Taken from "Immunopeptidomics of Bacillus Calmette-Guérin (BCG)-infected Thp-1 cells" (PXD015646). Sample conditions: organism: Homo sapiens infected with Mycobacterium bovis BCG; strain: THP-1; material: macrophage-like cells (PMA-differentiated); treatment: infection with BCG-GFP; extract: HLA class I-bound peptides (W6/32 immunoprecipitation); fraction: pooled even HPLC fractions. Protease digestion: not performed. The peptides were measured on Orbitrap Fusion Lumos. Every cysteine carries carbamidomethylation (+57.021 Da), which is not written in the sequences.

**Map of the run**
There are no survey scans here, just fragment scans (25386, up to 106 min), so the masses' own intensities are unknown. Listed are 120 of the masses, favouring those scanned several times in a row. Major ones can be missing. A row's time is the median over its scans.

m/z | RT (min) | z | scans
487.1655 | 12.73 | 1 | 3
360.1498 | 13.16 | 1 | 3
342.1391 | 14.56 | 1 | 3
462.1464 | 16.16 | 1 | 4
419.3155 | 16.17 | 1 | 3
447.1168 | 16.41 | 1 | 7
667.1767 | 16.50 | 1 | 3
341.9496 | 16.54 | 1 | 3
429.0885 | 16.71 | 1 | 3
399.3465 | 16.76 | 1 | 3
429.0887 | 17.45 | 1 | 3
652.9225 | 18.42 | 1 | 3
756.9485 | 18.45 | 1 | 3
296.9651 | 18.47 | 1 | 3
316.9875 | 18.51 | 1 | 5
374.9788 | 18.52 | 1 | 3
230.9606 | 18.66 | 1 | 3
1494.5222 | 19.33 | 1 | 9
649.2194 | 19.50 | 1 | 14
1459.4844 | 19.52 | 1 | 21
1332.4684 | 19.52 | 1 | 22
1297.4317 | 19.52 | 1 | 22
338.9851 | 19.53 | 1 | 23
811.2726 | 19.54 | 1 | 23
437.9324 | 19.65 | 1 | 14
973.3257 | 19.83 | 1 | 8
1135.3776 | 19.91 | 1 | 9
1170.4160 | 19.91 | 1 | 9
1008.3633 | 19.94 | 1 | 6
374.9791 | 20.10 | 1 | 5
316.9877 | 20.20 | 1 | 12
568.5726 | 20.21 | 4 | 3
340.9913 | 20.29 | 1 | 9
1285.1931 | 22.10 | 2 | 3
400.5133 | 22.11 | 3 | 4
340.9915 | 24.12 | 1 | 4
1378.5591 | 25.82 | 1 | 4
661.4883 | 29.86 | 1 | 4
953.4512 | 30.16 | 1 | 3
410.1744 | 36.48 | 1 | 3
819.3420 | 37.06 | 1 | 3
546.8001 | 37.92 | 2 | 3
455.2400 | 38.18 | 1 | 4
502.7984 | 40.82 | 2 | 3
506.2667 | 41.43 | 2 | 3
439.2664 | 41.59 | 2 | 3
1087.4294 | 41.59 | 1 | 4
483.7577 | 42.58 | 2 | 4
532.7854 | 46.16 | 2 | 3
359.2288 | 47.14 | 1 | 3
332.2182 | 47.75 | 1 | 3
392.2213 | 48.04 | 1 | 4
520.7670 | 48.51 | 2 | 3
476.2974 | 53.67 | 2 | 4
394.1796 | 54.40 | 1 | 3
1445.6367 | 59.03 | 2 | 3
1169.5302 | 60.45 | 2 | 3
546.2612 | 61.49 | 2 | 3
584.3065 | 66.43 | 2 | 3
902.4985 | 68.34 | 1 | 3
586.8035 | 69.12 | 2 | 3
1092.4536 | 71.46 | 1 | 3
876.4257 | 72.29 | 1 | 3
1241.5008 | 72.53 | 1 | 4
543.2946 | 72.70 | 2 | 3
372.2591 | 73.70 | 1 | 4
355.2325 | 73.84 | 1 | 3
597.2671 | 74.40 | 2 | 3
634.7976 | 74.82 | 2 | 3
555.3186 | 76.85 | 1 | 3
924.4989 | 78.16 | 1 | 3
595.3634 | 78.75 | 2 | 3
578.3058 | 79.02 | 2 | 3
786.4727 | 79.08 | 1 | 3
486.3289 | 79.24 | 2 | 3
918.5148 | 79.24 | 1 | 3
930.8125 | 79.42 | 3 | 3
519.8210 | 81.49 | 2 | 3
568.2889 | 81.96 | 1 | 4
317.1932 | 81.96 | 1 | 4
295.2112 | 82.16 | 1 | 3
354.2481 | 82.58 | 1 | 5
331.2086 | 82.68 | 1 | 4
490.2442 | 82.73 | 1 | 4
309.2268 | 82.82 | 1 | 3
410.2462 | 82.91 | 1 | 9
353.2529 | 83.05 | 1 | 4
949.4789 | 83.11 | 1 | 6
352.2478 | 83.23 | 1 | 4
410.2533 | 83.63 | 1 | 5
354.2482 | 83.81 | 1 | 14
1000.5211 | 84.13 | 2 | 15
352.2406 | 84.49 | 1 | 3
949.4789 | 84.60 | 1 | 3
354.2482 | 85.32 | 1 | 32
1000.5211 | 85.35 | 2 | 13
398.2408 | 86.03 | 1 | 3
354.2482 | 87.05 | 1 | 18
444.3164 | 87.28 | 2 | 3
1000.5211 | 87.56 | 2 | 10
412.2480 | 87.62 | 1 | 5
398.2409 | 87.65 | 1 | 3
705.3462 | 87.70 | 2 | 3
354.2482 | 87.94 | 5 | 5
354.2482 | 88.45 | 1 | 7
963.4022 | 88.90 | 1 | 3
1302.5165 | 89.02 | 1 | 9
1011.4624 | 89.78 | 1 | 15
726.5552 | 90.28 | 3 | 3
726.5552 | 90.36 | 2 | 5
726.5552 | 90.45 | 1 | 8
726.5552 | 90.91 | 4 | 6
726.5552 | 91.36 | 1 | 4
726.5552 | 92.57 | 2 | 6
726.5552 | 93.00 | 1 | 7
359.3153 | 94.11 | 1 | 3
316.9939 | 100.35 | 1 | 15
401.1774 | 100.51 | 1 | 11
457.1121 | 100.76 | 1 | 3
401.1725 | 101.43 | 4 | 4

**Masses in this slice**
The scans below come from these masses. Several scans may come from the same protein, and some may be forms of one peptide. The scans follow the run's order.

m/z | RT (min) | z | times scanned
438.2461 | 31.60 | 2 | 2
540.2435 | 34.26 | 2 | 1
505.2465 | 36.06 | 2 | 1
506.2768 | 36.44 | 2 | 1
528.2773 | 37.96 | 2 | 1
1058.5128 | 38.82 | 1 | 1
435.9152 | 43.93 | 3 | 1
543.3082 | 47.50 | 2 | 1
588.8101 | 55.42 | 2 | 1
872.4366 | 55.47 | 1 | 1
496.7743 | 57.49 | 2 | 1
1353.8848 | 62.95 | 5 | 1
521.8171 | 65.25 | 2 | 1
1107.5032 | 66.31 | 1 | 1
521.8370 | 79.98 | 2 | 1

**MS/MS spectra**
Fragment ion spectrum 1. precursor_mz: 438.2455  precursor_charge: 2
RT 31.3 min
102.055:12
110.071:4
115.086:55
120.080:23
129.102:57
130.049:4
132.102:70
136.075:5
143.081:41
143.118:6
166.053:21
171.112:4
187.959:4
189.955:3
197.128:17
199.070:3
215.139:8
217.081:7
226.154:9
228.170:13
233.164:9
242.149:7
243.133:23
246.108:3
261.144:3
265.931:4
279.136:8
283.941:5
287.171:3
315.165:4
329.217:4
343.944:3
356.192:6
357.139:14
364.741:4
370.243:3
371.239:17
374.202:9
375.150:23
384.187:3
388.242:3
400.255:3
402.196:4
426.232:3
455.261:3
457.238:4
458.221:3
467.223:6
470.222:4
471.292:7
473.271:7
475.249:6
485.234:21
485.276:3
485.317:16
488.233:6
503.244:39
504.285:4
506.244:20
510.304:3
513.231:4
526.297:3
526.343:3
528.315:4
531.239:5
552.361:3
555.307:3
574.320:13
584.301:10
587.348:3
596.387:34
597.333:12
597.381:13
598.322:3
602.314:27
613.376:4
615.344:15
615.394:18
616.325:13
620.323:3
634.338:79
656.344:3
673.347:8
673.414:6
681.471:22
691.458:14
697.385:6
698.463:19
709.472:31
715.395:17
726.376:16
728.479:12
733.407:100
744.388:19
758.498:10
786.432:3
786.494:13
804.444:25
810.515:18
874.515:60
What each peak is:
733.407 y7
634.338 y6
132.102 y1
115.086 a2
143.081 b2
804.444 y8
375.150 internal TGSE
243.133 y2-H2O
506.244 y5
744.388 b8
715.395 y7-H2O
726.376 b8-H2O
615.344 b7
616.325 y6-H2O
597.333 b7-H2O
102.055 immonium E
374.202 internal KTGS
471.292 b5
242.149 b3
488.233 y5-H2O
528.315 b6
329.217 internal VKT
510.304 b6-H2O
598.322 b7-NH3
246.108 internal TGS
370.243 b4
287.171 internal KTG
587.348 a7
261.144 y2
786.432 y8-H2O
400.255 internal AVKT
Matches:
#1 AAVKTGSEL (99%)
From: Methylcytosine dioxygenase TET3 (TET3, O43151, Homo sapiens)

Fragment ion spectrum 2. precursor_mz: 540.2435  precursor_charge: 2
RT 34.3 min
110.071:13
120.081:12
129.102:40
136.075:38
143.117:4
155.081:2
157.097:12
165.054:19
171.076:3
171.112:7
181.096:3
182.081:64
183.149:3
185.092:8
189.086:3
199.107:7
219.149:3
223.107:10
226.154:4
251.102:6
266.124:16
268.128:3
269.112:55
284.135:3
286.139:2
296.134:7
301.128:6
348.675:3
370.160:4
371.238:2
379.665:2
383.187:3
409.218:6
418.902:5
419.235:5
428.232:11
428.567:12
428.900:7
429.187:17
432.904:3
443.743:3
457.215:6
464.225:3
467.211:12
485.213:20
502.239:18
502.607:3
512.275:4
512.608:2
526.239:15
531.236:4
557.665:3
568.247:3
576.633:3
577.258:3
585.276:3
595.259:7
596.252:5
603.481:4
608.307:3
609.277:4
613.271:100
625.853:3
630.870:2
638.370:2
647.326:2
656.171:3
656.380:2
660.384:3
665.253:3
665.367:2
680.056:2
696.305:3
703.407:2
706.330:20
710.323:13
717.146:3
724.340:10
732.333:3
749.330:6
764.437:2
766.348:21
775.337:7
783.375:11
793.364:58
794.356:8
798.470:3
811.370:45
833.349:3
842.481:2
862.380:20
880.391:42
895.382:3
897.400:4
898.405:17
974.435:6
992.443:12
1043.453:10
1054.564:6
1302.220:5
What each peak is:
613.271 b5
182.081 y1
793.364 b7-H2O
269.112 y2
811.370 b7
880.391 b8-H2O
136.075 immonium Y
485.213 b4
429.187 internal YHQ
898.405 b8
266.124 internal HQ
526.239 internal PYHQ
110.071 immonium H
710.323 b6
157.097 a2
992.443 y8
467.211 y4
783.375 a7
724.340 internal PYHQPT
185.092 b2
171.112 internal PT-CO
595.259 b5-H2O
199.107 internal PT
251.102 y2-H2O
301.128 internal YH
974.435 y8-H2O
457.215 a4
370.160 y3
531.236 parent-H2O^2
577.258 y5-H2O
181.096 internal PT-H2O
189.086 internal TS
171.076 internal TS-H2O
268.128 internal PTS-H2O
732.333 y6
585.276 a5
464.225 internal HQPT
286.139 internal PTS
Matches:
#1 SPYHQPTSY (99%)
From: ATPase family AAA domain-containing protein 2B (ATAD2B, Q9ULI0, Homo sapiens)

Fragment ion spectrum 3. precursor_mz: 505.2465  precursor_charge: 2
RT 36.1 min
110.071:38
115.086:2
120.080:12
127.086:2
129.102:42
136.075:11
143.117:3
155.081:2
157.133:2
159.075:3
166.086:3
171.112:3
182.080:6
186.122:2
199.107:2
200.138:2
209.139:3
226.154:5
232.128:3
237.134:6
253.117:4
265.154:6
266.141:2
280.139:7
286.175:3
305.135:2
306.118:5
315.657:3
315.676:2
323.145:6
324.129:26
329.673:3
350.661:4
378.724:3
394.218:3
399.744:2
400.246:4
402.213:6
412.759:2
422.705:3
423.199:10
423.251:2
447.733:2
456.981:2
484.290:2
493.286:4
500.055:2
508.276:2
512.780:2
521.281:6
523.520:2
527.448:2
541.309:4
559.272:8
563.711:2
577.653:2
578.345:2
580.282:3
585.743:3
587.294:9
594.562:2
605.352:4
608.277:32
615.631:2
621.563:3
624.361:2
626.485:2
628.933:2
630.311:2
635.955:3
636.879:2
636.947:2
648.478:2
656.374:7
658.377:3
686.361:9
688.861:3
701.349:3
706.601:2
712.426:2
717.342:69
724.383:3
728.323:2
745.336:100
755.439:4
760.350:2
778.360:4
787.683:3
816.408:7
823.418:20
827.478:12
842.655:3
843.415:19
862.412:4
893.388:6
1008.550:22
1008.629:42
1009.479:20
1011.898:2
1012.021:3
What each peak is:
745.336 b7
717.342 a7
110.071 immonium H
608.277 b6
324.129 b3
1009.479 parent
823.418 y7
120.080 immonium F
423.199 b4
587.294 y5
686.361 y6
323.145 internal GQH
402.213 y3
265.154 y2
306.118 b3-H2O
166.086 y1
580.282 a6
422.705 b8^2
159.075 a2
447.733 y8^2
Matches:
#1 DAHVGQHVF (99%)
From: ATP-binding cassette sub-family C member 6 (ABCC6, O95255, Homo sapiens)

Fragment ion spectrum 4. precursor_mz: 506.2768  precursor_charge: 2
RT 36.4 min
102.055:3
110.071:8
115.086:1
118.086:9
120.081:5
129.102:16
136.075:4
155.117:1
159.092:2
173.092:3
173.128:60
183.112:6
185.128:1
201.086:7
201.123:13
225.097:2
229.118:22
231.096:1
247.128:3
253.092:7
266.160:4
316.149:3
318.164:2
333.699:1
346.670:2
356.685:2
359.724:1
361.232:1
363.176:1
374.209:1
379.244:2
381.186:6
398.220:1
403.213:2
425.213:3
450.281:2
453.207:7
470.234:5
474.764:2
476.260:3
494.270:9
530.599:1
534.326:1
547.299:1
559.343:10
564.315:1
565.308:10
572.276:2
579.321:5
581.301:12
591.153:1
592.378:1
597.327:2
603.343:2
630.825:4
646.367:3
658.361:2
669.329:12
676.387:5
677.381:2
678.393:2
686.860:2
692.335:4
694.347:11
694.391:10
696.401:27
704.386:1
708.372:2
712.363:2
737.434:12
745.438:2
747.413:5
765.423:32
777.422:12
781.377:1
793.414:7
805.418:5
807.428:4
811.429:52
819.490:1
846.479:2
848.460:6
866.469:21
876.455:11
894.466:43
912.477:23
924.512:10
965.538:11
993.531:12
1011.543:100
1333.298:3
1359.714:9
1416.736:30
What each peak is:
1011.543 parent
173.128 a2
811.429 y7
894.466 b8
765.423 b7
696.401 y6
229.118 y2-H2O
866.469 a8
201.123 b2
581.301 b5
876.455 b8-H2O
924.512 y8
559.343 y5
694.391 b6
118.086 y1
494.270 internal LDHK
110.071 immonium H
453.207 b4
793.414 y7-H2O
201.086 internal AE
253.092 internal DH
183.112 b2-H2O
381.186 internal DHK
747.413 b7-H2O
266.160 internal HK
316.149 b3
173.092 internal AE-CO
102.055 immonium E
247.128 y2
425.213 a4
225.097 internal DH-CO
678.393 y6-H2O
379.244 internal HKL
450.281 internal HKLA
318.164 y3
185.128 internal LA
374.209 b7-H2O^2
Matches:
#1 SLDHKLAEV (99%)
From: Formin-binding protein 1 (FNBP1, Q96RU3, Homo sapiens)

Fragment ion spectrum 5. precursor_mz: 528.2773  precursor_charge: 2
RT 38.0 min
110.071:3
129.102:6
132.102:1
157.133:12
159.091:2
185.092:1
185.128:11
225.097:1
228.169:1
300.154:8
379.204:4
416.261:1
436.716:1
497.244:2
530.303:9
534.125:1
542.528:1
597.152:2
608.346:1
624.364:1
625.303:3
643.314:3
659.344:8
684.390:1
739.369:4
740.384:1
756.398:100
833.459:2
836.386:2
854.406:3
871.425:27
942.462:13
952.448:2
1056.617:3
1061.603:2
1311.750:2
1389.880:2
What each peak is:
756.398 y6
871.425 y7
942.462 y8
157.133 a2
185.128 b2
530.303 y4
300.154 b3
659.344 y5
739.369 y6-NH3
854.406 y7-NH3
625.303 internal PENRQ
497.244 internal PENR
416.261 y3
132.102 y1
Matches:
#1 LADPENRQL (99%)
From: Beta-1-syntrophin (SNTB1, Q13884, Homo sapiens)

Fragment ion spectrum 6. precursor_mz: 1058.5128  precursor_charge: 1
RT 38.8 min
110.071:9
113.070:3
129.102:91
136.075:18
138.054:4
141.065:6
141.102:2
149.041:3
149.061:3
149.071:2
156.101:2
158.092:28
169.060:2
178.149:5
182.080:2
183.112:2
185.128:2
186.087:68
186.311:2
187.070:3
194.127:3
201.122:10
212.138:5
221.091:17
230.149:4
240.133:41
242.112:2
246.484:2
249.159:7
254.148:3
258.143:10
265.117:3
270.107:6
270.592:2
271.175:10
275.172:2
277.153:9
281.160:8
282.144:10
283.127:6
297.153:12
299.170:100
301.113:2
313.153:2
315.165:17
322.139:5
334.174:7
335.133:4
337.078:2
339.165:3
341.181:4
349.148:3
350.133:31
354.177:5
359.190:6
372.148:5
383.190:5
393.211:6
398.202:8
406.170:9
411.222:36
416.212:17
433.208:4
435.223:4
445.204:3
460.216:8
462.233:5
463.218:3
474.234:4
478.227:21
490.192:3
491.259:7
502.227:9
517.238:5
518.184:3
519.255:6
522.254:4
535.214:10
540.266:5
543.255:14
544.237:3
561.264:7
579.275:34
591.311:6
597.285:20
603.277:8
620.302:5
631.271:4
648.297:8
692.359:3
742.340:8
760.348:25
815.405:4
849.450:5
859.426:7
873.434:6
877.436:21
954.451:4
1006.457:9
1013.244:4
What each peak is:
299.170 b3
186.087 b2
240.133 internal EK-H2O
411.222 y3
579.275 y5-H2O
350.133 internal YGE
158.092 a2
760.348 y6
478.227 internal YGEK
877.436 b8
597.285 y5
136.075 immonium Y
315.165 internal GEK
221.091 internal YG
416.212 internal GEKT
297.153 internal GEK-H2O
271.175 a3
258.143 internal EK
277.153 internal IY
502.227 b5-NH3
742.340 y6-H2O
648.297 b6
859.426 b8-H2O
334.174 internal IYG
249.159 internal IY-CO
491.259 a5
359.190 internal EKT
873.434 y7
519.255 b5
283.127 y2
393.211 y3-H2O
620.302 a6
462.233 b4
212.138 internal KT-H2O
540.266 y4
230.149 internal KT
522.254 y4-H2O
631.271 b6-NH3
341.181 internal EKT-H2O
463.218 internal IYGE
187.070 internal GE
445.204 b4-NH3
265.117 y2-H2O
182.080 y1
169.060 internal GE-H2O
185.128 internal AI
Matches:
#1 NAIYGEKTY (99%)
From: Serpin B10 (SERPINB10, P48595, Homo sapiens)

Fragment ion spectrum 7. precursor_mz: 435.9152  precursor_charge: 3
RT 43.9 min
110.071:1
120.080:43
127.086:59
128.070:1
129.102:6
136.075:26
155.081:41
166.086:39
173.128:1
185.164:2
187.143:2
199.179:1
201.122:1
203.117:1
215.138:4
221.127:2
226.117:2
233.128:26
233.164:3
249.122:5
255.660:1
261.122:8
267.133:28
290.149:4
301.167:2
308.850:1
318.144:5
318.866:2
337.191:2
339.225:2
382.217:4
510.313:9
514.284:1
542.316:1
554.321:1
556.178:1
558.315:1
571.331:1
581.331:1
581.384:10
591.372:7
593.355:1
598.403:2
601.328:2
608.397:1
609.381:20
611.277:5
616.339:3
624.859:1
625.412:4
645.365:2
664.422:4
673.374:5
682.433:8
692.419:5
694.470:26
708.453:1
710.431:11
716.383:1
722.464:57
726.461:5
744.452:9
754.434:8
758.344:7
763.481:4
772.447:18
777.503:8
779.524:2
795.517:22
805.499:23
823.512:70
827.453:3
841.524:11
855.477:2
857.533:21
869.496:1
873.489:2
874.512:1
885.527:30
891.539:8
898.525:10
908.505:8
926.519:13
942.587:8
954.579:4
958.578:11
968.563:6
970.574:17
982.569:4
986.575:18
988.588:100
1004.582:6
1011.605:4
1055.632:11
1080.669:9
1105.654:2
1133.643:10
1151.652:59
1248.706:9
What each peak is:
988.588 y8
127.086 a2
1151.652 y9
722.464 internal PQRKVI
120.080 immonium F
155.081 b2
166.086 y1
267.133 y2
136.075 immonium Y
233.128 internal PY-CO
609.381 internal PQRKV
970.574 y8-H2O
926.519 b8
1133.643 y9-H2O
898.525 a8
510.313 internal PQRK
1248.706 y10
891.539 y7
908.505 b8-H2O
261.122 internal PY
318.144 b3
249.122 y2-H2O
290.149 a3
382.217 internal PQR
215.138 internal IT
763.481 y6
616.339 y10-NH3^2
827.453 b7
187.143 internal IT-CO
226.117 internal PQ
874.512 y7-NH3
624.859 y10^2
Matches:
#1 GPYPQRKVITF (99%)
From: Hypoxia up-regulated protein 1 (HYOU1, Q9Y4L1, Homo sapiens)

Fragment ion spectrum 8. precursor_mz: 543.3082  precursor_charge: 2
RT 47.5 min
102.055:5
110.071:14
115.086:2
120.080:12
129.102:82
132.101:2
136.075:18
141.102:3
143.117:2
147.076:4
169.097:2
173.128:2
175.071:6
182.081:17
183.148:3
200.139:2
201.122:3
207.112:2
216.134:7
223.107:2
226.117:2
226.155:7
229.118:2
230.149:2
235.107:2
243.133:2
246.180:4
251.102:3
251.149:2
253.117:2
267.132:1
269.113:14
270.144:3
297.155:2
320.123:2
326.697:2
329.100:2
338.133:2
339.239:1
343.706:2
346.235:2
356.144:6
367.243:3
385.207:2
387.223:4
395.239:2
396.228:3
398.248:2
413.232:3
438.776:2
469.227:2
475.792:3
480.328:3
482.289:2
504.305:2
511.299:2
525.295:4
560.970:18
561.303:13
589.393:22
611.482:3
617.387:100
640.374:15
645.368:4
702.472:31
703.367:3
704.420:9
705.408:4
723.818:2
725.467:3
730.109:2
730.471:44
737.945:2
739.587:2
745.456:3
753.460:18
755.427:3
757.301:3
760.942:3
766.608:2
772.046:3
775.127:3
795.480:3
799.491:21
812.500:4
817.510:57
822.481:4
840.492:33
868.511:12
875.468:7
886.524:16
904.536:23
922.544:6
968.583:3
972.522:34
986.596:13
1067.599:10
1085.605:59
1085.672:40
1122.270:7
What each peak is:
617.387 b5
1085.605 parent
817.510 b7
730.471 b6
972.522 y8
702.472 a6
904.536 b8
589.393 a5
799.491 b7-H2O
136.075 immonium Y
182.081 y1
886.524 b8-H2O
269.113 y2
110.071 immonium H
704.420 internal PRLHIS
875.468 y7
175.071 internal SS
356.144 y3
147.076 internal SS-CO
480.328 b4
201.122 internal IS
367.243 b3
183.148 a2
251.102 y2-H2O
504.305 internal PRLH
173.128 internal IS-CO
251.149 internal LH
338.133 y3-H2O
469.227 y4
Matches:
#1 LPRLHISSY (99%)
From: Protein broad-minded (TBC1D32, Q96NH3, Homo sapiens)

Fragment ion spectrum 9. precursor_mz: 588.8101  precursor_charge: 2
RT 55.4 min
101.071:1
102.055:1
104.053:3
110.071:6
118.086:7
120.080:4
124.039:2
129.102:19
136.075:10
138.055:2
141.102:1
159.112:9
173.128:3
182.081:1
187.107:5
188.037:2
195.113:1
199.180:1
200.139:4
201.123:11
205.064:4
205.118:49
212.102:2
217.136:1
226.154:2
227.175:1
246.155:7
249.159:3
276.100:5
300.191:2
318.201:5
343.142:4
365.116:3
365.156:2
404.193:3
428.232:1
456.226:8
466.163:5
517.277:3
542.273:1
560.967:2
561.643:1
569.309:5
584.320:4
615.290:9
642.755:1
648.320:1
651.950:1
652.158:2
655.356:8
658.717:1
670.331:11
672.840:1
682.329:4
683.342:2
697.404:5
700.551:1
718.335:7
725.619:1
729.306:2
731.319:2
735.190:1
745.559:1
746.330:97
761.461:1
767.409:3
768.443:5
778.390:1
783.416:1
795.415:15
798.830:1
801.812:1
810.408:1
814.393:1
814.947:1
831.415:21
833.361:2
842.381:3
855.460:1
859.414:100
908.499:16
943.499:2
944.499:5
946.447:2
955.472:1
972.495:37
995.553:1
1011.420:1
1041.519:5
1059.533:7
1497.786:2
What each peak is:
859.414 b8
746.330 b7
205.118 y2
972.495 b9
831.415 a8
908.499 b9-CH4SO
795.415 b8-CH4SO
201.123 internal IS
615.290 b6
456.226 internal PNMI
718.335 a7
1059.533 b10
118.086 y1
1041.519 b10-H2O
944.499 a9
318.201 y3
276.100 b3
569.309 internal PNMII
187.107 y2-H2O
200.139 internal AK
205.064 b2
343.142 internal PNM
682.329 b7-CH4SO
104.053 immonium M
404.193 b4
173.128 internal IS-CO
842.381 b8-NH3
212.102 b3-CH4SO
729.306 b7-NH3
365.156 b7-NH3^2
226.154 internal KP
300.191 y3-H2O
955.472 b9-NH3
199.180 internal II-CO
227.175 internal II
Matches:
#1 GM[Oxidation]AKPNMIISV (99%)
From: Fatty acid-binding protein, adipocyte (FABP4, P15090, Homo sapiens)

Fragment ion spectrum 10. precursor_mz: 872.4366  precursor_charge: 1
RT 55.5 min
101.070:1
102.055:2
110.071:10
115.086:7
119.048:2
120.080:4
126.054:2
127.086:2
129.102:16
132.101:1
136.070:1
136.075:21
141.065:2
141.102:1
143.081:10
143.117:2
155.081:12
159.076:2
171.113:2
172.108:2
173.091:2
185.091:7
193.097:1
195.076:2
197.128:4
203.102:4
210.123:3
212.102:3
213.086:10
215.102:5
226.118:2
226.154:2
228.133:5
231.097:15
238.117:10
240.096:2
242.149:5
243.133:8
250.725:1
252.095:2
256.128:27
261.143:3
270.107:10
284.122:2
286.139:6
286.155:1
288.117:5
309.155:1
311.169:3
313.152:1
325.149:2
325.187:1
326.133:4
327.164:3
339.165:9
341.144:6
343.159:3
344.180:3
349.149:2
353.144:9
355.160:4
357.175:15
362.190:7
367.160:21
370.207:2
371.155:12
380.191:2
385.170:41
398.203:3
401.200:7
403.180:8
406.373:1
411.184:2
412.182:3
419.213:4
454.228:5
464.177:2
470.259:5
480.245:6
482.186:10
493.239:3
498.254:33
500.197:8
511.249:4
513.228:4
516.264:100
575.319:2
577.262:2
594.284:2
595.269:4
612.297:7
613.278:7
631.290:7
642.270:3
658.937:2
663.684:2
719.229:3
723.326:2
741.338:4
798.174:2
What each peak is:
516.264 y5
385.170 internal PGTE
498.254 y5-H2O
256.128 internal PGT
357.175 b4
371.155 internal DPGT
270.107 internal DPG
238.117 internal PGT-H2O
143.081 b2
339.165 b4-H2O
243.133 y2-H2O
401.200 y4-H2O
612.297 b7
362.190 y3
631.290 y6
115.086 a2
613.278 y6-H2O
286.139 internal AVD
242.149 b3
454.228 b5
288.117 internal GTE
511.249 b6
741.338 b8
419.213 y4
493.239 b6-H2O
261.143 y2
344.180 y3-H2O
723.326 b8-H2O
594.284 b7-H2O
102.055 immonium E
132.101 y1
Matches:
#1 AAVDPGTEL (99%)
From: ATP-binding cassette sub-family C member 6 (ABCC6, O95255, Homo sapiens)

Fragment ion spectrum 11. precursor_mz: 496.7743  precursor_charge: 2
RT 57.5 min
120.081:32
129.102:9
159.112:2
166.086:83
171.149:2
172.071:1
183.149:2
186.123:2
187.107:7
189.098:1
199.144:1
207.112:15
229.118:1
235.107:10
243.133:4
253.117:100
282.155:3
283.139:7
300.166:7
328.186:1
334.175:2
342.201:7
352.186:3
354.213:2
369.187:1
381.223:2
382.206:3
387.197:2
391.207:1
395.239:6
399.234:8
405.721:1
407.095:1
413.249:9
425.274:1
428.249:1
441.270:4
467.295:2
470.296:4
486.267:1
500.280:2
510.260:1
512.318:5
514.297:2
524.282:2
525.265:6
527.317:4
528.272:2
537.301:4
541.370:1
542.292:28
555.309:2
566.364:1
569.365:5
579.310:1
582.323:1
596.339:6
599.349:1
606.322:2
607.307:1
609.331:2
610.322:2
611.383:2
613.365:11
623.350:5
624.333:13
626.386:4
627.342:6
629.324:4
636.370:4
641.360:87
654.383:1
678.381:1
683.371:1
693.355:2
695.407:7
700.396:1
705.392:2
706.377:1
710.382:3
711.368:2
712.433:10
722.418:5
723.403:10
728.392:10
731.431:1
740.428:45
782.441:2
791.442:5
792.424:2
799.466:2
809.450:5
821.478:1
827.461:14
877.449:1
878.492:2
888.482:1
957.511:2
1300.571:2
What each peak is:
253.117 y2
641.360 b6
166.086 y1
740.428 b7
120.081 immonium F
542.292 b5
827.461 b8
624.333 b6-NH3
613.365 a6
235.107 y2-H2O
712.433 a7
723.403 b7-NH3
413.249 b4
342.201 internal LEV
283.139 b3-NH3
187.107 internal VS
300.166 b3
525.265 b5-NH3
395.239 b4-H2O
623.350 b6-H2O
809.450 b8-H2O
722.418 b7-H2O
243.133 internal LE
441.270 internal LEVV
470.296 internal KLEV
282.155 b3-H2O
352.186 y3
159.112 internal VS-CO
186.123 internal GK
334.175 y3-H2O
878.492 y8
514.297 a5
799.466 a8
524.282 b5-H2O
171.149 internal VV-CO
821.478 y7
428.249 internal GKLE
172.071 b2
229.118 internal EV
199.144 internal VV
328.186 internal EVV
405.721 b8-NH3^2
Matches:
#1 NGKLEVVSF (99%)
From: ATPase family AAA domain-containing protein 2B (ATAD2B, Q9ULI0, Homo sapiens)

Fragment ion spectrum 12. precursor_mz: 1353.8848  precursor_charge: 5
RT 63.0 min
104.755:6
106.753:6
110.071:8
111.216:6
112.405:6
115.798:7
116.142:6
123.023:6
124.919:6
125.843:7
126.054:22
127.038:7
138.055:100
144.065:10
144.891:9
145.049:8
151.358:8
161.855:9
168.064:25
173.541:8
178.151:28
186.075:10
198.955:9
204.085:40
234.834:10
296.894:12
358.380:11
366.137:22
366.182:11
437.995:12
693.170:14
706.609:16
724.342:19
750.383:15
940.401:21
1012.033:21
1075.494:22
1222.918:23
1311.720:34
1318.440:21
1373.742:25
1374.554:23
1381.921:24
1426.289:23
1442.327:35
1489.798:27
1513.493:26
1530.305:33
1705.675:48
What each peak is: no assignments
Matches: no confident match

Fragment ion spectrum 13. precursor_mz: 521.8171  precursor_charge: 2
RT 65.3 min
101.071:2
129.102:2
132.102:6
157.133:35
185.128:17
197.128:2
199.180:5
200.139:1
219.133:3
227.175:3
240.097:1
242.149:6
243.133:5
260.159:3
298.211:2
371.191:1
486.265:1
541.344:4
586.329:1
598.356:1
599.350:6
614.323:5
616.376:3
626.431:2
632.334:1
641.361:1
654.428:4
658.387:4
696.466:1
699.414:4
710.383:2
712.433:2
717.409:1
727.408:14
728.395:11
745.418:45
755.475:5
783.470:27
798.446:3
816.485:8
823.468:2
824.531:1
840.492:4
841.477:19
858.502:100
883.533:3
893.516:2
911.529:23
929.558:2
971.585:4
What each peak is:
858.502 y7
745.418 y6
157.133 a2
783.470 b7
911.529 b8
841.477 y7-NH3
185.128 b2
727.408 y6-H2O
728.395 y6-NH3
242.149 y2-H2O
132.102 y1
199.180 internal LL-CO
243.133 y2-NH3
755.475 a7
541.344 b5
840.492 y7-H2O
658.387 y5
654.428 b6
971.585 y8
883.533 a8
227.175 internal LL
260.159 y2
893.516 b8-H2O
298.211 b3
626.431 a6
101.071 immonium Q
486.265 internal SRLE
641.361 y5-NH3
371.191 y3-H2O
Matches:
#1 ALLSRLEQI (99%)
From: RNA-binding protein Raly (RALY, Q9UKM9, Homo sapiens)

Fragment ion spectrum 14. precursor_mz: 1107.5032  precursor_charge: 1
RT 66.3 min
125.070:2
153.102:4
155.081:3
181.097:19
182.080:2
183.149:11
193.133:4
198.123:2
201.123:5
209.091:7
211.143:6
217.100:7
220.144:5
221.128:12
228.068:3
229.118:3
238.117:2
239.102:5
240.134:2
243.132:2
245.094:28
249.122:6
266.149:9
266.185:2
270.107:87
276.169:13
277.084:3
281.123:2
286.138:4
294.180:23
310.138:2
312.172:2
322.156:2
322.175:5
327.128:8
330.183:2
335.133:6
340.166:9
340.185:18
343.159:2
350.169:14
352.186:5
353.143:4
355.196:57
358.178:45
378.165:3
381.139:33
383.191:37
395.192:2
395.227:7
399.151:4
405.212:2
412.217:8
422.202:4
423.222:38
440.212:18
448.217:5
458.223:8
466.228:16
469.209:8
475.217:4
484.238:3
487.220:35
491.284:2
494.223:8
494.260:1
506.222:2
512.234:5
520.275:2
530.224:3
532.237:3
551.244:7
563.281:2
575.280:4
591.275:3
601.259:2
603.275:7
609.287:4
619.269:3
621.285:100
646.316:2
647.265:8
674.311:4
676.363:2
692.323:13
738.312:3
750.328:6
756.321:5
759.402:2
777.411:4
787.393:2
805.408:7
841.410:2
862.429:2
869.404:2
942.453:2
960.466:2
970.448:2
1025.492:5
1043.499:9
What each peak is:
621.285 y6
270.107 internal PGD
358.178 b3
423.222 b4-CH4SO
383.191 internal PGDI
487.220 b4
245.094 b2
294.180 b3-CH4SO
181.097 b2-CH4SO
440.212 internal PGDIG
340.185 internal PIE
692.323 b7-CH4SO
1043.499 parent-CH4SO
217.100 a2
603.275 y6-H2O
805.408 b8-CH4SO
750.328 y7
352.186 y3
239.102 y2
756.321 b7
322.175 internal PIE-H2O
609.287 internal PIEPGD
286.138 internal GDI
399.151 internal EPGD
738.312 b7-H2O
862.429 b9-CH4SO
343.159 internal GDIG
942.453 y9-H2O
960.466 y9
869.404 b8
182.080 y1
330.183 a3
841.410 a8
520.275 b5-CH4SO
506.222 y5-H2O
494.260 internal PIEPG
Matches:
#1 M[Oxidation]PIEPGDIGY (99%)
From: Bombesin receptor-activated protein C6orf89 (C6orf89, Q6UWU4, Homo sapiens)

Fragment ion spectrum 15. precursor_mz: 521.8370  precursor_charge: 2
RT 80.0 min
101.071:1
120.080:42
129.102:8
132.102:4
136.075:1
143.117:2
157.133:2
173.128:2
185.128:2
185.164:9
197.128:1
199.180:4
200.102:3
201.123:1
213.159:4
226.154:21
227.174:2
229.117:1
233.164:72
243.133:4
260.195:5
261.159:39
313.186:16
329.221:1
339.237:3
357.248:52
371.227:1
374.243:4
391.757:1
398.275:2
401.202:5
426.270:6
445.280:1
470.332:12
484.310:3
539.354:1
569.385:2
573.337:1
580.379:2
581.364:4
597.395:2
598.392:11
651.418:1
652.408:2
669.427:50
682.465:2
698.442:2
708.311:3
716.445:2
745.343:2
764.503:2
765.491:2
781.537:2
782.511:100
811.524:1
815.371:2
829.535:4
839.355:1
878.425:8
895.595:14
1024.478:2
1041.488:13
What each peak is:
782.511 y7
233.164 a2
357.248 y3
669.427 y6
120.080 immonium F
261.159 b2
226.154 internal PK
313.186 internal IAQ
895.595 y8
470.332 y4
598.392 y5
426.270 internal LIAQ
260.195 y2
581.364 y5-NH3
132.102 y1
199.180 internal LI-CO
374.243 b3
339.237 y3-H2O
200.102 internal AQ
157.133 internal IA-CO
185.128 internal IA
227.174 internal LI
765.491 y7-NH3
573.337 b5
101.071 immonium Q
445.280 b4
391.757 y7^2
Matches:
#1 FLIAQLPKL (99%)
From: WASH complex subunit 5 (WASHC5, Q12768, Homo sapiens)

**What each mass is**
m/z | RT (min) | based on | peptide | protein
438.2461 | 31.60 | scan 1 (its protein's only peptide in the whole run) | AAVKTGSEL | TET3 (rests on one peptide)
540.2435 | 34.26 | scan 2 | SPYHQPTSY | ATAD2B
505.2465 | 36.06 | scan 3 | DAHVGQHVF | ABCC6
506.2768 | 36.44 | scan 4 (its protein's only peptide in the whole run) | SLDHKLAEV | FNBP1 (rests on one peptide)
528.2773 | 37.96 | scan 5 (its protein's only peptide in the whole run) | LADPENRQL | SNTB1 (rests on one peptide)
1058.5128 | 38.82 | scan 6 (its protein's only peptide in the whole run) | NAIYGEKTY | SERPINB10 (rests on one peptide)
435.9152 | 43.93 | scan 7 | GPYPQRKVITF | HYOU1
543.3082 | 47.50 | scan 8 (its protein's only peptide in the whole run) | LPRLHISSY | TBC1D32 (rests on one peptide)
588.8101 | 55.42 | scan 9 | GM[Oxidation]AKPNMIISV | FABP4
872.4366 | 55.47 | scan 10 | AAVDPGTEL | ABCC6
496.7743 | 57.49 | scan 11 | NGKLEVVSF | ATAD2B
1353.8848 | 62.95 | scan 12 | unassigned | -
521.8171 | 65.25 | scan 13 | ALLSRLEQI | RALY
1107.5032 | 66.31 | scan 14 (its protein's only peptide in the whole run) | M[Oxidation]PIEPGDIGY | C6orf89 (rests on one peptide)
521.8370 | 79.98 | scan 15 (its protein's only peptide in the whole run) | FLIAQLPKL | WASHC5 (rests on one peptide)

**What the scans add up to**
- Scans 2 and 11: 2 peptides of ATPase family AAA domain-containing protein 2B (ATAD2B, Q9ULI0, Homo sapiens). These scans cover residues 757-765 and 1287-1295 of its 1458 residues.
- Scans 3 and 10: 2 peptides of ATP-binding cassette sub-family C member 6 (ABCC6, O95255, Homo sapiens). These scans cover residues 784-792 and 1430-1438 of its 1503 residues.